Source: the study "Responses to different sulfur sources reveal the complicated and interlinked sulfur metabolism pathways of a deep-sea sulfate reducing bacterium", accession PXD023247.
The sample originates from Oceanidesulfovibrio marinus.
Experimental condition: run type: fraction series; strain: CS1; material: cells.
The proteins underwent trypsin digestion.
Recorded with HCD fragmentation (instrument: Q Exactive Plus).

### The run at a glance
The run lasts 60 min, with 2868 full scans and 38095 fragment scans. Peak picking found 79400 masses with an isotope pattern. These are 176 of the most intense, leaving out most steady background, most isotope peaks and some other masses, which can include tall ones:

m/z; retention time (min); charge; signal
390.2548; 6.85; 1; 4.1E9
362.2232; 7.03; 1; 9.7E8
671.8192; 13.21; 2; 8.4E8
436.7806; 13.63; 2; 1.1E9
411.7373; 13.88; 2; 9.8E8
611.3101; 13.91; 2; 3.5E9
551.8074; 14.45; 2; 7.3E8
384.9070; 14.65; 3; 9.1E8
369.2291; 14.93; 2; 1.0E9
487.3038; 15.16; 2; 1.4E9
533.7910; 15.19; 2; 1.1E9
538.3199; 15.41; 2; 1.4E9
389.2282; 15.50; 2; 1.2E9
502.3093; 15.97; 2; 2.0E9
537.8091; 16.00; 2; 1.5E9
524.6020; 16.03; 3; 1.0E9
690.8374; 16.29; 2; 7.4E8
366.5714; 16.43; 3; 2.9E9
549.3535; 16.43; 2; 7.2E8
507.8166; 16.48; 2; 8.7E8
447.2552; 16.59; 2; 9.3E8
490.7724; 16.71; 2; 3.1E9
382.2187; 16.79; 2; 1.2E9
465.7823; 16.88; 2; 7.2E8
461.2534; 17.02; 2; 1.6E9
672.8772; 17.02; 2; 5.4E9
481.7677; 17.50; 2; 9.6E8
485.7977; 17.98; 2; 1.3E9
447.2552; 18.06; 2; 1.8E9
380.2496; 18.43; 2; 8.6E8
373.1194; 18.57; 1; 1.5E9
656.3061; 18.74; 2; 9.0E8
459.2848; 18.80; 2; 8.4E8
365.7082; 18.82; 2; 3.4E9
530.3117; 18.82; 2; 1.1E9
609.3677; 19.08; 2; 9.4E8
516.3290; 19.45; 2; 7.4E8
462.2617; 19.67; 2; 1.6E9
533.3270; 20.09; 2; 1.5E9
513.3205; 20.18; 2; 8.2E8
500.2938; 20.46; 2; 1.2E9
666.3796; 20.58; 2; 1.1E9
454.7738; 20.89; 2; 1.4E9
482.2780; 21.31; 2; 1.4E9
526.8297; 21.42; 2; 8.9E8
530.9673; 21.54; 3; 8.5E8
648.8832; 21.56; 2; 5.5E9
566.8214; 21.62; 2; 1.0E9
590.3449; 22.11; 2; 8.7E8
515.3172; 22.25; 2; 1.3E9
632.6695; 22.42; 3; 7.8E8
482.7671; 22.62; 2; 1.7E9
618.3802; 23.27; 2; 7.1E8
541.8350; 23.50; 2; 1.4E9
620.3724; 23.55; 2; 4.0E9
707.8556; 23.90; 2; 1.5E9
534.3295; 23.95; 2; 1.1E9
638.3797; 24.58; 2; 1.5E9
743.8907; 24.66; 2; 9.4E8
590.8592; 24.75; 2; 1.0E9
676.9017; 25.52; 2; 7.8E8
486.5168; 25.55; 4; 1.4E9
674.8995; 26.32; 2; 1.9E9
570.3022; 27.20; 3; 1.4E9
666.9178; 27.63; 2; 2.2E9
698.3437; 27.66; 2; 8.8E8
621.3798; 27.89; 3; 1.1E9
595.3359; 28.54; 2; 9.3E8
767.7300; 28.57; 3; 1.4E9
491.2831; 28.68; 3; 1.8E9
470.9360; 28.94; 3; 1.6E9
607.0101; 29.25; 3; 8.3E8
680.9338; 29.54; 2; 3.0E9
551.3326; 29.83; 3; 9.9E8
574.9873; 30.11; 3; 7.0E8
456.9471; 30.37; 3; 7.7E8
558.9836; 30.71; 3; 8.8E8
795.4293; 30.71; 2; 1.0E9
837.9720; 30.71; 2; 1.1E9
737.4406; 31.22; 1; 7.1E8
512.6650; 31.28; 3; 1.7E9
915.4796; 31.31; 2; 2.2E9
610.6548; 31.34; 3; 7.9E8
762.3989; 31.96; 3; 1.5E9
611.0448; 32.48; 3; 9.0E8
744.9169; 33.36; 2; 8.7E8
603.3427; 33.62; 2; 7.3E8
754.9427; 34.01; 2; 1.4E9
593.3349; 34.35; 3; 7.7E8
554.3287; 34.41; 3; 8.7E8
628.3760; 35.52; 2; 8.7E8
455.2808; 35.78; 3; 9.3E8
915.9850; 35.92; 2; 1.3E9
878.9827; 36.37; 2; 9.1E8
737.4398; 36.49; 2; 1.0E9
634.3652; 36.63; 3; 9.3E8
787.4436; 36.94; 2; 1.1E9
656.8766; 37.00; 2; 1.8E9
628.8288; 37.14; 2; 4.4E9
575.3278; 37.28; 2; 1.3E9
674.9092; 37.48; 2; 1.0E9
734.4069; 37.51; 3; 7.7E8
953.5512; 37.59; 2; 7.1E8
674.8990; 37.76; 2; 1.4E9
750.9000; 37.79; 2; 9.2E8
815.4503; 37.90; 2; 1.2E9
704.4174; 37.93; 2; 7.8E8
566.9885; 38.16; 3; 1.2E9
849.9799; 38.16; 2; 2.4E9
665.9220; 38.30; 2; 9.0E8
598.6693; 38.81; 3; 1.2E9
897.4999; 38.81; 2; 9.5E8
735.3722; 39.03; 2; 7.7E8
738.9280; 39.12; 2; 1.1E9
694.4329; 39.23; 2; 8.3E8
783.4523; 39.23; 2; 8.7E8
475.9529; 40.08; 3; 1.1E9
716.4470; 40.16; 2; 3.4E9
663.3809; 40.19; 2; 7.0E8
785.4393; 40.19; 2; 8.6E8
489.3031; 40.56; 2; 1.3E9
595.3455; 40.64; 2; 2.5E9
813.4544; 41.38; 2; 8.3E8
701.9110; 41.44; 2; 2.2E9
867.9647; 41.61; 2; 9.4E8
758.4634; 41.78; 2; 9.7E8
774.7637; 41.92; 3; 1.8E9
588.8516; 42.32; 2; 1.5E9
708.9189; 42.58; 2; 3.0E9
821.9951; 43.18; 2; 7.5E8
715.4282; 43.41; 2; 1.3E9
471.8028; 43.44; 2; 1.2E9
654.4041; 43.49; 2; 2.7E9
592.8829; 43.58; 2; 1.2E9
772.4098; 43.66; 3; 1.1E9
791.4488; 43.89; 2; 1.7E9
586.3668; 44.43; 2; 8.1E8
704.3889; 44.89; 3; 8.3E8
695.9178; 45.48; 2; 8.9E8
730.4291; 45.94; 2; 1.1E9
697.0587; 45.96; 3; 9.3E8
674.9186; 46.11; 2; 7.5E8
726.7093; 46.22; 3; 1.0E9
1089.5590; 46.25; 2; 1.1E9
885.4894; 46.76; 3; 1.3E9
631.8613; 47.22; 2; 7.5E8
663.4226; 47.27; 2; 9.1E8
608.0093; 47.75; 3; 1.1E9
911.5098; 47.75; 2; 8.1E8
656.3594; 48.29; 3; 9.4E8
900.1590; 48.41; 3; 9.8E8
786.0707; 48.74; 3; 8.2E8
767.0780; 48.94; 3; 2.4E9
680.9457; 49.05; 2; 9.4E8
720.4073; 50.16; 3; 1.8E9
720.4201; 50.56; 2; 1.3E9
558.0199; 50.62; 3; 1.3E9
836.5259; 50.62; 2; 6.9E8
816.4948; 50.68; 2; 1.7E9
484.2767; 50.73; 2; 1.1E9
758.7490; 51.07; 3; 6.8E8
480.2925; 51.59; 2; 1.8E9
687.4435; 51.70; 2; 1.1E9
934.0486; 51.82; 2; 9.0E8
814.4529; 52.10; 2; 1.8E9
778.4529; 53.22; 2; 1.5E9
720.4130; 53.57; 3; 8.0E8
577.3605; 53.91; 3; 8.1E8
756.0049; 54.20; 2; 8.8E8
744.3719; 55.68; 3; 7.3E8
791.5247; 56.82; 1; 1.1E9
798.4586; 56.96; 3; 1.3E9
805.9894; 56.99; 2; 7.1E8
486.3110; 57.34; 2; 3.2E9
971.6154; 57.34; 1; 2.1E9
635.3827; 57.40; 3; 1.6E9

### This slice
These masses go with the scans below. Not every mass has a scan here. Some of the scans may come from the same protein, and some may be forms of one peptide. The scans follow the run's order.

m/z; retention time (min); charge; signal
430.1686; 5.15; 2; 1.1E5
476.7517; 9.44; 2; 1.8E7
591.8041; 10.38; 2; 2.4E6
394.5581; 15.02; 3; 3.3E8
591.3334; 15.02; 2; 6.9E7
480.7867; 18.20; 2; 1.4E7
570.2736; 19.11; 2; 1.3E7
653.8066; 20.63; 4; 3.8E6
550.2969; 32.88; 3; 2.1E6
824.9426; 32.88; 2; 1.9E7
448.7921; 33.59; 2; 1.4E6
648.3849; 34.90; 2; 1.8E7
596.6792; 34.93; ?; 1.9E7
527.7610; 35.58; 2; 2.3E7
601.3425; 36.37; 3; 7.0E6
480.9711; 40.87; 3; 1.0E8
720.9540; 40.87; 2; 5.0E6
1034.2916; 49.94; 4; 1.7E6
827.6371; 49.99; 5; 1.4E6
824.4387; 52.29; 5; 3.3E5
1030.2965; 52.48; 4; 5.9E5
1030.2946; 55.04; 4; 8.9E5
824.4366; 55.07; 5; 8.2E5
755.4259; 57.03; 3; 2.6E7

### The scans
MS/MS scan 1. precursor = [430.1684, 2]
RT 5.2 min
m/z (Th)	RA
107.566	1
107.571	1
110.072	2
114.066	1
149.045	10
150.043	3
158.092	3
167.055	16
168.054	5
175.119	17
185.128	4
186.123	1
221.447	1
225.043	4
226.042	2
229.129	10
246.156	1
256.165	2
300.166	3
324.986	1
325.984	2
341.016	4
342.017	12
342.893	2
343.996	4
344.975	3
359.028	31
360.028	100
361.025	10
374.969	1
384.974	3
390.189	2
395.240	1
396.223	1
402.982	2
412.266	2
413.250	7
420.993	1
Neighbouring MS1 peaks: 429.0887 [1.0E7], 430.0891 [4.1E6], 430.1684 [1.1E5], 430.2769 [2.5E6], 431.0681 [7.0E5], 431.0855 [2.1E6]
Ion assignments: nothing assigned
Top candidate: no reliable match

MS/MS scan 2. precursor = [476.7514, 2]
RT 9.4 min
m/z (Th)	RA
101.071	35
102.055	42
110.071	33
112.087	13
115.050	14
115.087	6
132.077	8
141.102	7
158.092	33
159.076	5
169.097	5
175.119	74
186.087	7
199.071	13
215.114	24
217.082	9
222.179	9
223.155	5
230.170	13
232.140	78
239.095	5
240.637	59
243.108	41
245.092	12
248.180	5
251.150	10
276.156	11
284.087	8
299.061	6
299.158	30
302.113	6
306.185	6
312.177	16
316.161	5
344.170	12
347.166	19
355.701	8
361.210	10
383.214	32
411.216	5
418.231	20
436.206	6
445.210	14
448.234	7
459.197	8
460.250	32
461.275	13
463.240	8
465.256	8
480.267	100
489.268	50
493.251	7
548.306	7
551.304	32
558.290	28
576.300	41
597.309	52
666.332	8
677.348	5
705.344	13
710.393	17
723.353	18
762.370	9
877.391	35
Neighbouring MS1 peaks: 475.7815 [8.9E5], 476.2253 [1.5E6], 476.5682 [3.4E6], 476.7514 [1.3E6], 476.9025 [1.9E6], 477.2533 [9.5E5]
Ion assignments: 175.12 is y1, 232.14 is y2, 347.17 is y3, 460.25 is y4, 597.31 is y5, 299.16 is y5++, 710.39 is y6, 355.70 is y6++, 115.05 is b2, 243.11 is b3, 493.25 is b5, 158.09 is y1-NH3, 411.22 is y7-NH3++, 215.11 is a3, 465.26 is a5, 101.07 is Imm-Q, 110.07 is Imm-H, 112.09 is Imm-R-NH3
Top candidate: GGQLHLDGR (0.99)

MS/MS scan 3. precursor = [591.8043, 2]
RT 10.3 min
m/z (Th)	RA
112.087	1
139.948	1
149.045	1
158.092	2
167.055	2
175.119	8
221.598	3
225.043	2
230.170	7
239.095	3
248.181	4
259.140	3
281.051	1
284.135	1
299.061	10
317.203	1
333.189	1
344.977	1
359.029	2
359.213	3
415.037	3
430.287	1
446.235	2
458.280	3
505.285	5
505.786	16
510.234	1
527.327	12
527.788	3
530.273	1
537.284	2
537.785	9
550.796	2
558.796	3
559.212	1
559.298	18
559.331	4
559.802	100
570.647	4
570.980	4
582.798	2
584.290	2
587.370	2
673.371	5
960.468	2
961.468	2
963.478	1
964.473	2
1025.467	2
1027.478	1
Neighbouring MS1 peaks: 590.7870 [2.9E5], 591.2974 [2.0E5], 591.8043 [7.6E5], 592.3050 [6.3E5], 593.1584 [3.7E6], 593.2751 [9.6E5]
Ion assignments: 175.12 is y1, 510.23 is y4, 317.20 is b1, 673.37 is b4, 158.09 is y1-NH3, 259.14 is y2-NH3, 446.24 is y4-CH4SO, 559.80 is precursor-CH4SO++, 582.80 is precursor-H2O++, 112.09 is Imm-R-NH3, 230.17 is intact tag
Top candidate: (+229.16)-SNLESM(+15.99)TR (0.90)

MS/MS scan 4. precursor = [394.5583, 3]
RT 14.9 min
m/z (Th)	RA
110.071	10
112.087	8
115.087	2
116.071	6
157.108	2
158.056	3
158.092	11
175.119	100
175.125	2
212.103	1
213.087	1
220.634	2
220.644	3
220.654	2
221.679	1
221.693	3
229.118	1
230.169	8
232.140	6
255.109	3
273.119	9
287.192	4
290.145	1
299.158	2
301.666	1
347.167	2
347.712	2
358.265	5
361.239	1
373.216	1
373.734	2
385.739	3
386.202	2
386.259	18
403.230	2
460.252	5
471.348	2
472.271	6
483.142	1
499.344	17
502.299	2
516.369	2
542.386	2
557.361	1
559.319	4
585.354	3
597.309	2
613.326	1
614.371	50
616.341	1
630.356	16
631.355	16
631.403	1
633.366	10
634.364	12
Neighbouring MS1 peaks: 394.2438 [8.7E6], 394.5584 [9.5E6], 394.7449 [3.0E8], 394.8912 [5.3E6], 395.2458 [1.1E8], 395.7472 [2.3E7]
Relative to scan 2, the neutral mass is about 229.16 Da heavier. The peaks in common include scan 2's y1, y2, y3, y4, y5 and y5++. Shifted by that mass: that scan's b3 to 472.27.
Ion assignments: 175.12 is y1, 232.14 is y2, 347.17 is y3, 460.25 is y4, 597.31 is y5, 299.16 is y5++, 287.19 is b1, 472.27 is b3, 585.35 is b4, 157.11 is y1-H2O, 158.09 is y1-NH3, 557.36 is a4, 110.07 is Imm-H, 112.09 is Imm-R-NH3, 230.17 is intact tag
Top candidate: (+229.16)-GGQLHLDGR (0.99)

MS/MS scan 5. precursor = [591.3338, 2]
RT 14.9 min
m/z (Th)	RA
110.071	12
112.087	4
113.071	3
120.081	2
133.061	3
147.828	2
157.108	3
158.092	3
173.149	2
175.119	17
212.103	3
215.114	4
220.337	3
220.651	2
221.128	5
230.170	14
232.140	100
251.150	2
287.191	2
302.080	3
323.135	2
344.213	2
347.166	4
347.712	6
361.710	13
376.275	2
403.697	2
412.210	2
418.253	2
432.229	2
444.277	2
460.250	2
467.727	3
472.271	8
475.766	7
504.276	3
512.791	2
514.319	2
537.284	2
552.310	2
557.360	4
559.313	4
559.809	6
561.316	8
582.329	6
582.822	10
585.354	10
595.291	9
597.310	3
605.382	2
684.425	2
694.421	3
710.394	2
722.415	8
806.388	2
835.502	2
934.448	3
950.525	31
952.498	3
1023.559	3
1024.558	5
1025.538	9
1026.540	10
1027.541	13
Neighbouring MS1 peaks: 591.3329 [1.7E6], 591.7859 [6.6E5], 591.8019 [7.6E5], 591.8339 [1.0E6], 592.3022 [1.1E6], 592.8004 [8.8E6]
Same neutral mass as scan 4, in a different charge state and at about the same time. Shared peaks include that scan's b1, b3, b4, y1, y2, y3, y4 and y5.
Ion assignments: 175.12 is y1, 232.14 is y2, 347.17 is y3, 460.25 is y4, 597.31 is y5, 710.39 is y6, 287.19 is b1, 344.21 is b2, 472.27 is b3, 585.35 is b4, 722.42 is b5, 361.71 is b5++, 835.50 is b6, 418.25 is b6++, 950.53 is b7, 475.77 is b7++, 504.28 is b8++, 157.11 is y1-H2O, 158.09 is y1-NH3, 215.11 is y2-NH3, 444.28 is a3, 557.36 is a4, 694.42 is a5, 582.33 is precursor-H2O++, 582.82 is precursor-NH3++, 251.15 is internal LH, 110.07 is Imm-H, 112.09 is Imm-R-NH3, 230.17 is intact tag
Top candidate: (+229.16)-GGQLHLDGR (0.99)

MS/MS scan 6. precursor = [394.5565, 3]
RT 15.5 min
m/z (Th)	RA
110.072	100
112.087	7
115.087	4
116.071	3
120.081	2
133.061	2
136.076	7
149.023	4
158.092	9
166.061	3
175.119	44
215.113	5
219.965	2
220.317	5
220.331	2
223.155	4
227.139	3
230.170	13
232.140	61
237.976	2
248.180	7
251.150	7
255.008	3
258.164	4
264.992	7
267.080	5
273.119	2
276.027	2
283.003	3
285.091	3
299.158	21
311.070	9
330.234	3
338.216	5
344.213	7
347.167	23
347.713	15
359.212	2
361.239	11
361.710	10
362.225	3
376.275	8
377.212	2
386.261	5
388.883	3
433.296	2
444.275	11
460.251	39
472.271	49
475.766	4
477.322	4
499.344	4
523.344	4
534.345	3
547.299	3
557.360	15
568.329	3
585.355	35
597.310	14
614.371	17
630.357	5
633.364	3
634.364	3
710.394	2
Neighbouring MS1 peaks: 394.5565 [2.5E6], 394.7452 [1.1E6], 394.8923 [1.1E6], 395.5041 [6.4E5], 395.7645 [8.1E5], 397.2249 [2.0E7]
Same neutral mass as scan 5, at another charge. Shared peaks include that scan's b5++, b7++, y1, y2, y3, y4, y5 and y6.
Ion assignments: 175.12 is y1, 232.14 is y2, 347.17 is y3, 460.25 is y4, 597.31 is y5, 299.16 is y5++, 710.39 is y6, 344.21 is b2, 472.27 is b3, 585.36 is b4, 361.71 is b5++, 475.77 is b7++, 158.09 is y1-NH3, 215.11 is y2-NH3, 568.33 is b4-NH3, 444.28 is a3, 557.36 is a4, 388.88 is precursor-NH3+++, 223.16 is internal LH-CO, 251.15 is internal LH, 110.07 is Imm-H, 112.09 is Imm-R-NH3, 230.17 is intact tag
Top candidate: (+229.16)-GGQLHLDGR (0.99)

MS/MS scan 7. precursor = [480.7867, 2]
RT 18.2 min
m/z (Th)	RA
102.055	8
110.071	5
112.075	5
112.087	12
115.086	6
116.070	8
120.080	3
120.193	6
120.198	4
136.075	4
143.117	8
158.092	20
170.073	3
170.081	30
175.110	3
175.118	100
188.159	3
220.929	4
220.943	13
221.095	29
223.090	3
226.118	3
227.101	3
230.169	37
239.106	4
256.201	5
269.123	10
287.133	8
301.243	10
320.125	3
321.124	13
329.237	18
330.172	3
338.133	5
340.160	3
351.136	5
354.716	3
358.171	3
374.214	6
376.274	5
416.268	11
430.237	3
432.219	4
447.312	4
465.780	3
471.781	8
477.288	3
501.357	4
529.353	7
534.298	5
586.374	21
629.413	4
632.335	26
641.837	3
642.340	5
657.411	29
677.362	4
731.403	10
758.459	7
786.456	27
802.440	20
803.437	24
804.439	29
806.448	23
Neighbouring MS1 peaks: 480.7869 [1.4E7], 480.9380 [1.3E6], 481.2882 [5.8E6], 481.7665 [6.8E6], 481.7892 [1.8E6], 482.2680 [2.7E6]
Ion assignments: 175.12 is y1, 432.22 is y4, 632.34 is y6, 329.24 is b1, 416.27 is b2, 529.35 is b3, 586.37 is b4, 657.41 is b5, 786.46 is b6, 158.09 is y1-NH3, 287.13 is y2-NH3, 358.17 is y3-NH3, 301.24 is a1, 501.36 is a3, 629.41 is a5, 758.46 is a6, 471.78 is precursor-H2O++, 102.06 is Imm-E, 112.09 is Imm-R-NH3, 230.17 is intact tag
Top candidate: (+229.16)-VSIGAER (0.95)

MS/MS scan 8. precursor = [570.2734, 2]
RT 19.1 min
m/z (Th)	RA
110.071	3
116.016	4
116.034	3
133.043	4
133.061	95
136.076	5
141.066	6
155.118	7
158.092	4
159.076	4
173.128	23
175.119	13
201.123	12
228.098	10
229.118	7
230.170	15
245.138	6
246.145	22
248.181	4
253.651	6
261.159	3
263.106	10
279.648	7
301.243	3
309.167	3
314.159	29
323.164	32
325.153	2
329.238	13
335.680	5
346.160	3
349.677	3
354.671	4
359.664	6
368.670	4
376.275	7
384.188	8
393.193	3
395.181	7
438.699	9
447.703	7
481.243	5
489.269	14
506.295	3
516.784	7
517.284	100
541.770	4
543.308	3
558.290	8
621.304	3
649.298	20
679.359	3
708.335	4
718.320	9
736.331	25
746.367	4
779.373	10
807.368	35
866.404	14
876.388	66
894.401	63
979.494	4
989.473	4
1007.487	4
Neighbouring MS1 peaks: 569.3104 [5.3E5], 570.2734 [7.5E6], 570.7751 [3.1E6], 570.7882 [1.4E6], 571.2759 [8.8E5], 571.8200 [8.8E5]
Ion assignments: 133.06 is y1, 246.15 is y2, 329.24 is b1, 489.27 is b2, 649.30 is b3, 736.33 is b4, 807.37 is b5, 894.40 is b6, 1007.49 is b7, 116.03 is y1-NH3, 229.12 is y2-NH3, 718.32 is b4-H2O, 876.39 is b6-H2O, 989.47 is b7-H2O, 301.24 is a1, 621.30 is a3, 708.34 is a4, 779.37 is a5, 866.40 is a6, 979.49 is a7, 141.07 is internal SA-H2O, 159.08 is internal SA, 173.13 is internal SI-CO, 201.12 is internal SI, 133.04 is Imm-C(cam), 230.17 is intact tag
Top candidate: (+229.16)-VC(+57.02)C(+57.02)SASIN (0.99)

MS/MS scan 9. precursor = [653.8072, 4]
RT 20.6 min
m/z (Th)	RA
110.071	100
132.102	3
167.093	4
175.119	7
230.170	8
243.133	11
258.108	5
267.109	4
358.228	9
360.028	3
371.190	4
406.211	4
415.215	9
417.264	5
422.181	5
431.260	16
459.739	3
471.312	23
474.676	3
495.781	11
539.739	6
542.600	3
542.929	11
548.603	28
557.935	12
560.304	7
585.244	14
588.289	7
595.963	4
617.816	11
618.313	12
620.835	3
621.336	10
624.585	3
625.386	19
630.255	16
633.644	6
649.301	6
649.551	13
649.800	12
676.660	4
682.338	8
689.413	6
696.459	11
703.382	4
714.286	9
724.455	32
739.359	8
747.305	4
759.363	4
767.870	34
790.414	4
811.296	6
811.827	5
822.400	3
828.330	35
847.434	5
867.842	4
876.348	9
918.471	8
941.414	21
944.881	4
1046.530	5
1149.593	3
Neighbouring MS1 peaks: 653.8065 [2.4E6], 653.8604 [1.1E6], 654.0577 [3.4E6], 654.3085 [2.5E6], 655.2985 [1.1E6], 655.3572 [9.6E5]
Ion assignments: 175.12 is y1, 422.18 is y3, 585.24 is y4, 714.29 is y5, 828.33 is y6, 941.41 is y7, 539.74 is y8++, 747.31 is y12++, 811.83 is y13++, 876.35 is y14++, 944.88 is y15++, 630.26 is y15+++, 358.23 is b1, 471.31 is b2, 625.39 is b4, 724.46 is b5, 431.26 is b6++, 495.78 is b7++, 560.30 is b8++, 617.82 is b9++, 682.34 is b10++, 739.36 is b11++, 767.87 is b12++, 557.94 is b13+++, 633.64 is b15+++, 676.66 is b16+++, 811.30 is y6-NH3, 867.84 is y14-NH3++, 759.36 is b12-NH3++, 696.46 is a5, 649.30 is precursor-H2O++++, 649.55 is precursor-NH3++++, 267.11 is internal HE, 110.07 is Imm-H, 230.17 is intact tag, 618.31 is b9++ M+1, 649.80 is precursor-NH3++++ M+1
Top candidate: (+229.16)-QIPGVHEEDENGHLNEYC(+57.02)SR (0.99)

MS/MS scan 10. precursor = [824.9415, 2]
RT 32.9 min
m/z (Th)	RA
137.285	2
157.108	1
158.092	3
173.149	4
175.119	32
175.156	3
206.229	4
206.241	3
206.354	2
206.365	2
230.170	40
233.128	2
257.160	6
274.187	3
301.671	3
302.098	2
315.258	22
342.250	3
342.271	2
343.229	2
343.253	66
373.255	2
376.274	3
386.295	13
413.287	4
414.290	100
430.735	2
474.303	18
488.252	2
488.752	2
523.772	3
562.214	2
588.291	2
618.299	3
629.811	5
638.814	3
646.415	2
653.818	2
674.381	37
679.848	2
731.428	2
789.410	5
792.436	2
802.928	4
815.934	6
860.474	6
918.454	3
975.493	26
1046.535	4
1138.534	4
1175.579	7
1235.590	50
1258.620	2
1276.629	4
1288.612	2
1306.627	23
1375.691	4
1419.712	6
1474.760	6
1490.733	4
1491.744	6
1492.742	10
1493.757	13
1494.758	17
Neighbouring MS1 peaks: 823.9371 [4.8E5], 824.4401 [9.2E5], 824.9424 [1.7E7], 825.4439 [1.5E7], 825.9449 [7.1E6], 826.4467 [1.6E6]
Ion assignments: 175.12 is y1, 274.19 is y2, 373.26 is y3, 474.30 is y4, 674.38 is y6, 789.41 is y7, 918.45 is y8, 1138.53 is y10, 1235.59 is y11, 618.30 is y11++, 1306.63 is y12, 653.82 is y12++, 343.25 is b1, 414.29 is b2, 731.43 is b5, 860.47 is b6, 975.49 is b7, 1046.54 is b8, 1175.58 is b9, 1276.63 is b10, 1375.69 is b11, 1474.76 is b12, 157.11 is y1-H2O, 158.09 is y1-NH3, 257.16 is y2-NH3, 1288.61 is y12-H2O, 1258.62 is b10-H2O, 315.26 is a1, 386.30 is a2, 815.93 is precursor-H2O++, 302.10 is internal GED, 562.21 is internal PYGED, 230.17 is intact tag
Top candidate: (+229.16)-LAPYGEDAETVVR (0.99)

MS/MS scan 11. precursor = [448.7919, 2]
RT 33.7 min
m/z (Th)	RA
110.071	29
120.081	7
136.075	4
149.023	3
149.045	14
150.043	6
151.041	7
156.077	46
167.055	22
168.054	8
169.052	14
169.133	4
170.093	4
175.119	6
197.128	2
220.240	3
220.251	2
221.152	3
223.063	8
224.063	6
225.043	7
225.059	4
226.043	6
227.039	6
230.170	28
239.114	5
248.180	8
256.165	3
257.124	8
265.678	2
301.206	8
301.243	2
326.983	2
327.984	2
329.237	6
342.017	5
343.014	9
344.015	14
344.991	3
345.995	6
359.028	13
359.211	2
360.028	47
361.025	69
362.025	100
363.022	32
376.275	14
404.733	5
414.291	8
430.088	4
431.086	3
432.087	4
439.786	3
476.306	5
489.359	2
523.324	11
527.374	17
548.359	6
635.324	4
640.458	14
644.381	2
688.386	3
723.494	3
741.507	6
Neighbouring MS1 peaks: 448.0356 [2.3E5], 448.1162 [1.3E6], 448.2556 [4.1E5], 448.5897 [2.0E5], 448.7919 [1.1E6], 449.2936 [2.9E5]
Ion assignments: nothing assigned
Top candidate: no peptide assigned

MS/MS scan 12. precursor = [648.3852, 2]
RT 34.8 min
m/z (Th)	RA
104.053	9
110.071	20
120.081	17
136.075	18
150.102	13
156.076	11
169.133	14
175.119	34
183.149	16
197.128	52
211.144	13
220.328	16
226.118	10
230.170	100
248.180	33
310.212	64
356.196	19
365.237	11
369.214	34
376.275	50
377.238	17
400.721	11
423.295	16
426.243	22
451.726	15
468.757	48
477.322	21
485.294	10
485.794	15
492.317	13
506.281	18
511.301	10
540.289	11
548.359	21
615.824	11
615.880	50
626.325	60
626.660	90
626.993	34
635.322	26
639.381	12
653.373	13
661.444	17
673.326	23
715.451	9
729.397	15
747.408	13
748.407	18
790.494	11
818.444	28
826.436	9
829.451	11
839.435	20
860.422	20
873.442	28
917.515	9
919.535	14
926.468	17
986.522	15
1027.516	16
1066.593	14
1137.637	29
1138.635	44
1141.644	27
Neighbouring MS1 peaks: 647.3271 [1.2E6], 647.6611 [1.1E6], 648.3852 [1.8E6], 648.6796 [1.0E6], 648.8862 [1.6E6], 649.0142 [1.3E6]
Ion assignments: 376.28 is y1, 477.32 is y2, 548.36 is y3, 661.44 is y4, 790.49 is y5, 919.54 is y6, 377.24 is b1, 506.28 is b2, 635.32 is b3, 748.41 is b4, 639.38 is precursor-H2O++, 120.08 is Imm-F, 230.17 is intact tag
Top candidate: (+229.16)-FEELATK(+229.16) (0.99)
Probable second peptide in the scan: (+229.16)-TDLTSAVTSGELNPGPR (3+, m/z 648.68): 175.12 is y1, 426.24 is y4, 540.29 is y5, 653.37 is y6, 747.41 is b5, 818.44 is b6, 839.44 is y8, 917.52 is b7, 926.47 is y9, 1027.52 is y10

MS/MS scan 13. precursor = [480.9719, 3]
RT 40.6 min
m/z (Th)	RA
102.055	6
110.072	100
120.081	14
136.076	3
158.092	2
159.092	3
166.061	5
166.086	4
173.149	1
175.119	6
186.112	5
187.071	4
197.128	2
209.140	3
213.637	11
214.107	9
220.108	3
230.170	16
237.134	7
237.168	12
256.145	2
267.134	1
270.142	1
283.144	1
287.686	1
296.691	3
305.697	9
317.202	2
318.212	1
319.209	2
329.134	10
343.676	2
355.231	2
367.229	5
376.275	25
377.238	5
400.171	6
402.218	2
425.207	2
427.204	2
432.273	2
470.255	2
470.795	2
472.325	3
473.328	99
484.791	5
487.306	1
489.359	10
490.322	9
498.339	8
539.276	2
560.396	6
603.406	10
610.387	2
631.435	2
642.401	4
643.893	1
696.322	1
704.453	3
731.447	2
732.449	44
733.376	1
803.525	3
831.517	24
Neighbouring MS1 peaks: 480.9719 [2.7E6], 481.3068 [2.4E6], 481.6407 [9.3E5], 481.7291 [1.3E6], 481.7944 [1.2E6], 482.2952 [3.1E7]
Ion assignments: 376.28 is y1, 473.33 is y2, 237.17 is y2++, 610.39 is y3, 305.70 is y3++, 355.23 is y4++, 377.24 is b1, 490.32 is b2, 603.41 is b3, 732.45 is b4, 831.52 is b5, 484.79 is b6++, 704.45 is a4, 803.53 is a5, 209.14 is internal VH-CO, 237.13 is internal VH, 102.06 is Imm-E, 110.07 is Imm-H, 120.08 is Imm-F, 230.17 is intact tag
Top candidate: (+229.16)-FLLEVHPK(+229.16) (0.99)

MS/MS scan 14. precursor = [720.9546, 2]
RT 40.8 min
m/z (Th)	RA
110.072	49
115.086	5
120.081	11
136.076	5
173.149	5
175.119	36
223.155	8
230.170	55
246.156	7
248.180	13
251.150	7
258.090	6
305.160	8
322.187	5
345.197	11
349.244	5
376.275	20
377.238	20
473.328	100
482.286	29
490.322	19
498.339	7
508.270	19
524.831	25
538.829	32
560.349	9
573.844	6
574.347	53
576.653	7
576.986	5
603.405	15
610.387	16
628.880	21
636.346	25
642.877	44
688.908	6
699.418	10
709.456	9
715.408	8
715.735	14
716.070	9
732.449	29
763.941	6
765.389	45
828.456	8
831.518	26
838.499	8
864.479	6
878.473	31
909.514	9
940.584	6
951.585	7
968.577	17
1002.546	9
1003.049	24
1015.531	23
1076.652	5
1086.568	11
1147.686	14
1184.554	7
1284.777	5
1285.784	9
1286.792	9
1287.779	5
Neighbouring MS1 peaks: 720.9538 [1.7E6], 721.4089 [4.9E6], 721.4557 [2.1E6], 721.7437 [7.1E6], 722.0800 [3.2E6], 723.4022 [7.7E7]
The same neutral mass as scan 13, at another charge and at about the same time. The peaks in common include scan 13's b1, b2, b3, b4, b5, y1, y2 and y3.
Ion assignments: 376.28 is y1, 473.33 is y2, 610.39 is y3, 709.46 is y4, 838.50 is y5, 951.59 is y6, 377.24 is b1, 490.32 is b2, 603.41 is b3, 732.45 is b4, 831.52 is b5, 968.58 is b6, 349.24 is a1, 940.58 is a6, 110.07 is Imm-H, 120.08 is Imm-F, 230.17 is intact tag
Top candidate: (+229.16)-FLLEVHPK(+229.16) (0.99)
Probable second peptide in the scan: (+229.16)-DK(+229.16)FNLAHIESGGIFR (3+, m/z 721.41): 175.12 is y1, 322.19 is y2, 636.35 is y6, 765.39 is y7, 878.47 is y8, 1015.53 is y9, 1076.65 is b5, 1086.57 is y10, 1147.69 is b6

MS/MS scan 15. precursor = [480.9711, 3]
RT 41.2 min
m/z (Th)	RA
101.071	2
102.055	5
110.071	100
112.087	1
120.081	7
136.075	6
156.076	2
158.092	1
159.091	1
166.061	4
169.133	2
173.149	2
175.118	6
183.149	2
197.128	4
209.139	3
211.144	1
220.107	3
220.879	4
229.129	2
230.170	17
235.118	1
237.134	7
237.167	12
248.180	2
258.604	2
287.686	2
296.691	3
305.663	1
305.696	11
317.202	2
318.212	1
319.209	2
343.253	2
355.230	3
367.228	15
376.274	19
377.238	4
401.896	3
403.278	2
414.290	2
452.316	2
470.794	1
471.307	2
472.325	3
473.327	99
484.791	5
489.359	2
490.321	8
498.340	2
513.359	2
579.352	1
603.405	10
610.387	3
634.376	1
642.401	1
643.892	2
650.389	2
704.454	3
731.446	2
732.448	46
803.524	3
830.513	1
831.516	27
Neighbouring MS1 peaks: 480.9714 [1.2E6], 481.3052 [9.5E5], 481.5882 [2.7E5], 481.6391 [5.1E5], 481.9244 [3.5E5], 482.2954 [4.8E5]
The same precursor as scan 13. Shared peaks include scan 13's b5, b6++, y1, y2, y2++, y3, y3++ and y4++.
Ion assignments: 376.27 is y1, 473.33 is y2, 237.17 is y2++, 610.39 is y3, 305.70 is y3++, 355.23 is y4++, 377.24 is b1, 490.32 is b2, 603.41 is b3, 732.45 is b4, 831.52 is b5, 484.79 is b6++, 704.45 is a4, 803.52 is a5, 209.14 is internal VH-CO, 235.12 is internal HP, 237.13 is internal VH, 102.06 is Imm-E, 110.07 is Imm-H, 120.08 is Imm-F, 230.17 is intact tag
Top candidate: (+229.16)-FLLEVHPK(+229.16) (0.99)

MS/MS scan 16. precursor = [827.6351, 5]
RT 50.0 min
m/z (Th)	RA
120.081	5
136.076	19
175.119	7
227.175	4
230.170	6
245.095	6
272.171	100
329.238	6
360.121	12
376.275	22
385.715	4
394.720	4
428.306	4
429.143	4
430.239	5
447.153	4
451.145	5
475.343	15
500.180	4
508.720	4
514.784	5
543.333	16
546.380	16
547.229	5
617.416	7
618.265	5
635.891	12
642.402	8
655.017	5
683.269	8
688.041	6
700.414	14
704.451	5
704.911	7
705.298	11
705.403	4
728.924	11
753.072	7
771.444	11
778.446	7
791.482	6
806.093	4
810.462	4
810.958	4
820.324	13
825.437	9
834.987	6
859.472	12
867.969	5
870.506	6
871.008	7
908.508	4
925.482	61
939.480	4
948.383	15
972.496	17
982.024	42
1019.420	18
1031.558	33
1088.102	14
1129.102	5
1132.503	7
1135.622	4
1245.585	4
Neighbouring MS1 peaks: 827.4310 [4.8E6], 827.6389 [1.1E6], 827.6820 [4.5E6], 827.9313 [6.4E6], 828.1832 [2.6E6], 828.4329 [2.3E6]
Ion assignments: 376.28 is y1, 475.34 is y2, 546.38 is y3, 617.42 is y4, 704.45 is y5, 791.48 is y6, 939.48 is y17++, 704.91 is b11++, 778.45 is b12++, 834.99 is b13++, 870.51 is b14++, 1129.10 is b19++, 120.08 is Imm-F, 230.17 is intact tag, 871.01 is b14++ M+1
Top candidate: (+229.16)-LRPVELPM(+15.99)AGVFLAGTC(+57.02)QAPM(+15.99)DVGEVSNAASSAAVK(+229.16) (0.90)

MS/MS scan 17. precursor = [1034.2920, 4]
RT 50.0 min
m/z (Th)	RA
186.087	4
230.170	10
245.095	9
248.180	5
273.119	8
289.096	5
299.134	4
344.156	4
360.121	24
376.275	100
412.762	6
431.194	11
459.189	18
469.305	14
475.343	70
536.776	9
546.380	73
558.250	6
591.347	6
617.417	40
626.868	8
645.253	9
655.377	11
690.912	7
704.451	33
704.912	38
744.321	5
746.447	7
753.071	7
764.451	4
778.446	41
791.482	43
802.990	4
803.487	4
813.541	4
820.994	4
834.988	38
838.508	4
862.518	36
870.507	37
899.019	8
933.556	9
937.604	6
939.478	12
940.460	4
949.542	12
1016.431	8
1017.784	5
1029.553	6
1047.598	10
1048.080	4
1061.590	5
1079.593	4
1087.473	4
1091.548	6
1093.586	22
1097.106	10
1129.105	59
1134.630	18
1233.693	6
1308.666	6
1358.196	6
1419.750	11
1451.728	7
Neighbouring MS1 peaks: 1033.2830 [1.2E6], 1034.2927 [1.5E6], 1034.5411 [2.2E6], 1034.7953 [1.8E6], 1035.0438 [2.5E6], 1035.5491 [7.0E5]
Same neutral mass as scan 16, in a different charge state and at about the same time. The peaks in common include scan 16's b19++, y1, y2, y3, y4, y5, y6 and y17++.
Ion assignments: 376.28 is y1, 475.34 is y2, 546.38 is y3, 617.42 is y4, 704.45 is y5, 791.48 is y6, 862.52 is y7, 933.56 is y8, 1047.60 is y9, 1134.63 is y10, 1233.69 is y11, 1419.75 is y13, 939.48 is y17++, 412.76 is b5++, 937.60 is b6, 469.31 is b6++, 591.35 is b8++, 626.87 is b9++, 655.38 is b10++, 704.91 is b11++, 778.45 is b12++, 834.99 is b13++, 870.51 is b14++, 899.02 is b15++, 949.54 is b16++, 1029.55 is b17++, 1093.59 is b18++, 1129.11 is b19++, 1308.67 is b22++, 1358.20 is b23++, 186.09 is internal NA, 245.10 is internal PM(+15.99), 273.12 is internal SNA, 289.10 is internal C(+57.02)Q, 344.16 is internal SNAA, 360.12 is internal PM(+15.99)D, 459.19 is internal PM(+15.99)DV, 645.25 is internal PM(+15.99)DVGE, 230.17 is intact tag
Top candidate: (+229.16)-LRPVELPM(+15.99)AGVFLAGTC(+57.02)QAPM(+15.99)DVGEVSNAASSAAVK(+229.16) (0.99)

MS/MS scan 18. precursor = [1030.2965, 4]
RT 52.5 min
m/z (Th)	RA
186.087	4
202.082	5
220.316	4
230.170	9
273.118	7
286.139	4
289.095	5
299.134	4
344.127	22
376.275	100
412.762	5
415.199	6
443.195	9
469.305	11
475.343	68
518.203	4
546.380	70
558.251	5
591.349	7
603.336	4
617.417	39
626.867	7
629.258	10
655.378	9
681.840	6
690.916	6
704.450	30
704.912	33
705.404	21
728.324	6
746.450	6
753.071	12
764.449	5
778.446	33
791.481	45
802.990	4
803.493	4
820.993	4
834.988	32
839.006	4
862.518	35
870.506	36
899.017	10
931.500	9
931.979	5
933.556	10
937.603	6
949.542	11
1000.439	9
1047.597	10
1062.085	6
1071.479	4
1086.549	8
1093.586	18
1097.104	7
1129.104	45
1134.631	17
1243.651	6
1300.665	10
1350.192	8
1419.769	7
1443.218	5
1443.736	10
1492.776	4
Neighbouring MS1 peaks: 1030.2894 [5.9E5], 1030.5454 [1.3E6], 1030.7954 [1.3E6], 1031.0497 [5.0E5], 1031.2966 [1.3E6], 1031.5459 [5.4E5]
Relative to scan 17, this peptide measures about 15.98 Da lighter. Recurring here: that scan's y4, y5, y6, y7, y8, y9, y10 and y13. Moved by the same mass, divided by the ion's charge: that scan's b22++ to 1300.67, b23++ to 1350.19.
Ion assignments: 376.28 is y1, 475.34 is y2, 546.38 is y3, 617.42 is y4, 704.45 is y5, 791.48 is y6, 862.52 is y7, 933.56 is y8, 1047.60 is y9, 1134.63 is y10, 1419.77 is y13, 412.76 is b5++, 937.60 is b6, 469.31 is b6++, 591.35 is b8++, 626.87 is b9++, 655.38 is b10++, 704.91 is b11++, 778.45 is b12++, 834.99 is b13++, 870.51 is b14++, 899.02 is b15++, 949.54 is b16++, 1093.59 is b18++, 1129.10 is b19++, 1300.67 is b22++, 1350.19 is b23++, 1443.22 is b25++, 1492.78 is b26++, 186.09 is internal NA, 202.08 is internal SN, 273.12 is internal SNA, 286.14 is internal VGE, 289.10 is internal C(+57.02)Q, 344.13 is internal PMD, 443.20 is internal PMDV, 629.26 is internal PMDVGE, 230.17 is intact tag
Top candidate: (+229.16)-LRPVELPM(+15.99)AGVFLAGTC(+57.02)QAPMDVGEVSNAASSAAVK(+229.16) (0.99)

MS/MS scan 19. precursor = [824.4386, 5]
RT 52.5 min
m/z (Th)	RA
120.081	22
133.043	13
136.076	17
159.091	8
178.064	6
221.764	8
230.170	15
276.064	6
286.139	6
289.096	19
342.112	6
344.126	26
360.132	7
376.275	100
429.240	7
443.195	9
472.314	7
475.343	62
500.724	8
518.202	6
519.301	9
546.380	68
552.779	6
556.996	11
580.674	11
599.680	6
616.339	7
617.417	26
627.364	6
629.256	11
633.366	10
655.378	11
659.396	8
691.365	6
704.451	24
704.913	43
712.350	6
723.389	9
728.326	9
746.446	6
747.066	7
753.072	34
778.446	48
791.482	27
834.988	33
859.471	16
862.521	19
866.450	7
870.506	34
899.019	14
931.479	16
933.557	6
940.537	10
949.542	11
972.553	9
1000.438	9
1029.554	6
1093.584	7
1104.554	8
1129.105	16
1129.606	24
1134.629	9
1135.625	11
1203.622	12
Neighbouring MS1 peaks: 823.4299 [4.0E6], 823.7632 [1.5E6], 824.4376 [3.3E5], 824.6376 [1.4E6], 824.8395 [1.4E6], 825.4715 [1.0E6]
Same neutral mass as scan 18, in a different charge state and at about the same time. Shared peaks include scan 18's y2, y3, y4, y5, y6, y7, y8 and y10.
Ion assignments: 376.28 is y1, 475.34 is y2, 546.38 is y3, 617.42 is y4, 704.45 is y5, 791.48 is y6, 862.52 is y7, 933.56 is y8, 1134.63 is y10, 931.48 is y17++, 655.38 is b10++, 704.91 is b11++, 778.45 is b12++, 834.99 is b13++, 870.51 is b14++, 899.02 is b15++, 949.54 is b16++, 1029.55 is b17++, 1093.58 is b18++, 1129.11 is b19++, 940.54 is b16-H2O++, 286.14 is internal VGE, 289.10 is internal C(+57.02)Q, 344.13 is internal PMD, 360.13 is internal C(+57.02)QA, 443.20 is internal PMDV, 629.26 is internal PMDVGE, 120.08 is Imm-F, 133.04 is Imm-C(cam), 230.17 is intact tag, 1129.61 is b19++ M+1, 1135.63 is y10 M+1
Top candidate: (+229.16)-LRPVELPM(+15.99)AGVFLAGTC(+57.02)QAPMDVGEVSNAASSAAVK(+229.16) (0.99)

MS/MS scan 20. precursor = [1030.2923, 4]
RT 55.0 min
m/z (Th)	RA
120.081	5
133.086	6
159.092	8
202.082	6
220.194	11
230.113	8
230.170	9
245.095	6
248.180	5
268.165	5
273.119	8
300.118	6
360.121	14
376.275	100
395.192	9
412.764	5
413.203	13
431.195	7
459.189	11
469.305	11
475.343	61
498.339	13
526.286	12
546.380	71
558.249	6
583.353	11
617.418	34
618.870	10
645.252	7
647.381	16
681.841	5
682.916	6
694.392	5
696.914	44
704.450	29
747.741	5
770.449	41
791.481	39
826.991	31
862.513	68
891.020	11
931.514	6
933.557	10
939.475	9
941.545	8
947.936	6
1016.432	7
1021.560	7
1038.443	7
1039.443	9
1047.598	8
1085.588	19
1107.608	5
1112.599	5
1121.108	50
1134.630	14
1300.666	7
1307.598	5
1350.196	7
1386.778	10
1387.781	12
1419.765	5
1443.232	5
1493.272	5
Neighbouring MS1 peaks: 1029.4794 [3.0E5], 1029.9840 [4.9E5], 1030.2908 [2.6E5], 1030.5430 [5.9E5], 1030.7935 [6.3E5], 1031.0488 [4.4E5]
Same neutral mass as scan 19, at another charge, but 2 min later. A modification may sit on another residue here, which would move the fragments between the two sites. Shared peaks include that scan's y2, y3, y4, y5, y6, y7, y8 and y10.
Ion assignments: 376.28 is y1, 475.34 is y2, 546.38 is y3, 617.42 is y4, 704.45 is y5, 791.48 is y6, 862.51 is y7, 933.56 is y8, 1047.60 is y9, 1134.63 is y10, 1419.77 is y13, 939.48 is y17++, 412.76 is b5++, 469.31 is b6++, 583.35 is b8++, 618.87 is b9++, 647.38 is b10++, 696.91 is b11++, 770.45 is b12++, 826.99 is b13++, 891.02 is b15++, 941.55 is b16++, 1021.56 is b17++, 1085.59 is b18++, 1121.11 is b19++, 1300.67 is b22++, 1350.20 is b23++, 1443.23 is b25++, 1112.60 is b19-NH3++, 202.08 is internal SN, 230.11 is internal AGT, 245.10 is internal PM(+15.99), 273.12 is internal SNA, 360.12 is internal PM(+15.99)D, 459.19 is internal PM(+15.99)DV, 645.25 is internal PM(+15.99)DVGE, 120.08 is Imm-F, 230.17 is intact tag
Top candidate: (+229.16)-LRPVELPMAGVFLAGTC(+57.02)QAPM(+15.99)DVGEVSNAASSAAVK(+229.16) (0.99)

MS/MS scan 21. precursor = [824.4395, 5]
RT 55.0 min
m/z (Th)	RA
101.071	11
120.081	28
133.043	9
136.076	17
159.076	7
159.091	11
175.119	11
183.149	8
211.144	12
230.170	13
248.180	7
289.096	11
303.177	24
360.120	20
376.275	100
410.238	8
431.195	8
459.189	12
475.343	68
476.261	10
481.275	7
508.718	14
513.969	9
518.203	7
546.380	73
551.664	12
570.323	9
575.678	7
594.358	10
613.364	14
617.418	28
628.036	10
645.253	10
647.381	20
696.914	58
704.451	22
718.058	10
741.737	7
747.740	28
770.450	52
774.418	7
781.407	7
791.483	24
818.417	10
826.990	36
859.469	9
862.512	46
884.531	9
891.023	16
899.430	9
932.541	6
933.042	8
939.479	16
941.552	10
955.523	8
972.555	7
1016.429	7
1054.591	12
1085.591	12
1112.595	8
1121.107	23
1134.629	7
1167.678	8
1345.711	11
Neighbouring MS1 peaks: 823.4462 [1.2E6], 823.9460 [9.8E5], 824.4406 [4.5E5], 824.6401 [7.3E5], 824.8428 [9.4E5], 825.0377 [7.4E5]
Same neutral mass as scan 18, at another charge, but 3 min later. A modification may sit on another residue here, which would move the fragments between the two sites. Recurring here: scan 18's y1, y2, y3, y4, y5, y6, y7 and y10.
Ion assignments: 376.28 is y1, 475.34 is y2, 546.38 is y3, 617.42 is y4, 704.45 is y5, 791.48 is y6, 862.51 is y7, 1134.63 is y10, 939.48 is y17++, 647.38 is b10++, 696.91 is b11++, 770.45 is b12++, 826.99 is b13++, 891.02 is b15++, 941.55 is b16++, 1085.59 is b18++, 1121.11 is b19++, 1345.71 is y12-NH3, 932.54 is b16-H2O++, 1112.60 is b19-NH3++, 159.08 is internal GT, 183.15 is internal LP-CO, 211.14 is internal LP, 289.10 is internal C(+57.02)Q, 360.12 is internal PM(+15.99)D, 459.19 is internal PM(+15.99)DV, 645.25 is internal PM(+15.99)DVGE, 101.07 is Imm-Q, 120.08 is Imm-F, 133.04 is Imm-C(cam), 230.17 is intact tag, 933.04 is b16-H2O++ M+1
Top candidate: (+229.16)-LRPVELPMAGVFLAGTC(+57.02)QAPM(+15.99)DVGEVSNAASSAAVK(+229.16) (0.90)

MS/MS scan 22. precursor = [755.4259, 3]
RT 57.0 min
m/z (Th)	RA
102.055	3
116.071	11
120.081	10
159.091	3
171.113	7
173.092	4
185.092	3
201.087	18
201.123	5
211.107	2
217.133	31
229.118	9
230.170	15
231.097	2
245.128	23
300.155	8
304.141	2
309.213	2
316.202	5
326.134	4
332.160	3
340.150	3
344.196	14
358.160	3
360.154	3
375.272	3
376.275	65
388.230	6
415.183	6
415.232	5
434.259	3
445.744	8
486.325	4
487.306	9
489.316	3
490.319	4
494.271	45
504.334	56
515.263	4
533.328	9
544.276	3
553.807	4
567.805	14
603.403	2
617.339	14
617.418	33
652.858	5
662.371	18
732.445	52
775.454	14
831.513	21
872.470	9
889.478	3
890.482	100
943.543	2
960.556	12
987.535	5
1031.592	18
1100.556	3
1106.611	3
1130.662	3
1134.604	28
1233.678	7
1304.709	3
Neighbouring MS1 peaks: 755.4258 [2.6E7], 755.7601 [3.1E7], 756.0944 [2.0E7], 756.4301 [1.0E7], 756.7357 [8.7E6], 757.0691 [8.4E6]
Ion assignments: 376.28 is y1, 504.33 is y2, 617.42 is y3, 309.21 is y3++, 732.45 is y4, 831.51 is y5, 960.56 is y6, 1031.59 is y7, 1130.66 is y8, 434.26 is b2, 533.33 is b3, 662.37 is b4, 775.45 is b5, 890.48 is b6, 987.54 is b7, 1134.60 is b8, 1233.68 is b9, 1304.71 is b10, 486.33 is y2-H2O, 487.31 is y2-NH3, 872.47 is b6-H2O, 1106.61 is a8, 171.11 is internal VA, 173.09 is internal AE-CO, 201.09 is internal AE, 201.12 is internal VE-CO, 211.11 is internal VE-H2O, 217.13 is internal PF-CO, 229.12 is internal VE, 245.13 is internal PF, 300.16 is internal VAE, 340.15 is internal ELD-H2O, 344.20 is internal PFV, 358.16 is internal ELD, 360.15 is internal DPF, 415.18 is internal AEVD, 415.23 is internal PFVA, 544.28 is internal PFVAE, 102.06 is Imm-E, 120.08 is Imm-F, 230.17 is intact tag
Top candidate: (+229.16)-GFVELDPFVAEVDLQK(+229.16) (0.99)

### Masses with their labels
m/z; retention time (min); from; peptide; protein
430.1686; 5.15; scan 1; unknown; -
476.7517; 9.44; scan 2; GGQLHLDGR; CoB--CoM heterodisulfide reductase iron-sulfur subunit A family protein (A0ABX6NAY8)
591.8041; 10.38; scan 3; (+229.16)-SNLESM(+15.99)TR; HTH-type transcriptional regulatory protein TyrR (A0ABX6NKX0)
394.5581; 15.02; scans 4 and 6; (+229.16)-GGQLHLDGR; CoB--CoM heterodisulfide reductase iron-sulfur subunit A family protein (A0ABX6NAY8)
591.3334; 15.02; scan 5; (+229.16)-GGQLHLDGR; CoB--CoM heterodisulfide reductase iron-sulfur subunit A family protein (A0ABX6NAY8)
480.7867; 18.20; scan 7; (+229.16)-VSIGAER; hisC
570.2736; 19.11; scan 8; (+229.16)-VC(+57.02)C(+57.02)SASIN; CoB--CoM heterodisulfide reductase iron-sulfur subunit A family protein (A0ABX6NAY8)
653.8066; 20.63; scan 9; (+229.16)-QIPGVHEEDENGHLNEYC(+57.02)SR; CoB--CoM heterodisulfide reductase iron-sulfur subunit A family protein (A0ABX6NAY8)
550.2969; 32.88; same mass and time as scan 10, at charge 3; (+229.16)-LAPYGEDAETVVR; CoB--CoM heterodisulfide reductase iron-sulfur subunit A family protein (A0ABX6NAY8)
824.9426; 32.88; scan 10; (+229.16)-LAPYGEDAETVVR; CoB--CoM heterodisulfide reductase iron-sulfur subunit A family protein (A0ABX6NAY8)
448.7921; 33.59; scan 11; unknown; -
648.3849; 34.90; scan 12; (+229.16)-FEELATK(+229.16); HTH-type transcriptional regulatory protein TyrR (A0ABX6NKX0)
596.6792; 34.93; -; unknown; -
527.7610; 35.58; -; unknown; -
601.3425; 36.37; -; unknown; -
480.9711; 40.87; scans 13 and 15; (+229.16)-FLLEVHPK(+229.16); CoB--CoM heterodisulfide reductase iron-sulfur subunit A family protein (A0ABX6NAY8)
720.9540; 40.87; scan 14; (+229.16)-FLLEVHPK(+229.16); CoB--CoM heterodisulfide reductase iron-sulfur subunit A family protein (A0ABX6NAY8)
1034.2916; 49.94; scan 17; (+229.16)-LRPVELPM(+15.99)AGVFLAGTC(+57.02)QAPM(+15.99)DVGEVSNAASSAAVK(+229.16); CoB--CoM heterodisulfide reductase iron-sulfur subunit A family protein (A0ABX6NAY8)
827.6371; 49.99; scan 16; (+229.16)-LRPVELPM(+15.99)AGVFLAGTC(+57.02)QAPM(+15.99)DVGEVSNAASSAAVK(+229.16); CoB--CoM heterodisulfide reductase iron-sulfur subunit A family protein (A0ABX6NAY8)
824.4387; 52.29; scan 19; (+229.16)-LRPVELPM(+15.99)AGVFLAGTC(+57.02)QAPMDVGEVSNAASSAAVK(+229.16); CoB--CoM heterodisulfide reductase iron-sulfur subunit A family protein (A0ABX6NAY8)
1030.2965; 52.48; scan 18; (+229.16)-LRPVELPM(+15.99)AGVFLAGTC(+57.02)QAPMDVGEVSNAASSAAVK(+229.16); CoB--CoM heterodisulfide reductase iron-sulfur subunit A family protein (A0ABX6NAY8)
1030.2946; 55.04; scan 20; (+229.16)-LRPVELPMAGVFLAGTC(+57.02)QAPM(+15.99)DVGEVSNAASSAAVK(+229.16); CoB--CoM heterodisulfide reductase iron-sulfur subunit A family protein (A0ABX6NAY8)
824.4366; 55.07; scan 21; (+229.16)-LRPVELPMAGVFLAGTC(+57.02)QAPM(+15.99)DVGEVSNAASSAAVK(+229.16); CoB--CoM heterodisulfide reductase iron-sulfur subunit A family protein (A0ABX6NAY8)
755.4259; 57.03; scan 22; (+229.16)-GFVELDPFVAEVDLQK(+229.16); CoB--CoM heterodisulfide reductase iron-sulfur subunit A family protein (A0ABX6NAY8)

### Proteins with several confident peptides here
- Scans 2, 4, 5, 6, 8, 9, 10, 13, 14, 15, 16, 17, 18, 19, 20, 21 and 22: 7 peptides of CoB--CoM heterodisulfide reductase iron-sulfur subunit A family protein (E8L03_01880, A0ABX6NAY8). These scans cover residues 209-221, 334-342, 357-384, 494-537 and 545-560 of its 655 residues.
- Scans 3 and 12: 2 peptides of HTH-type transcriptional regulatory protein TyrR (E8L03_12690, A0ABX6NKX0). These scans cover residues 92-98 and 221-228 of its 556 residues.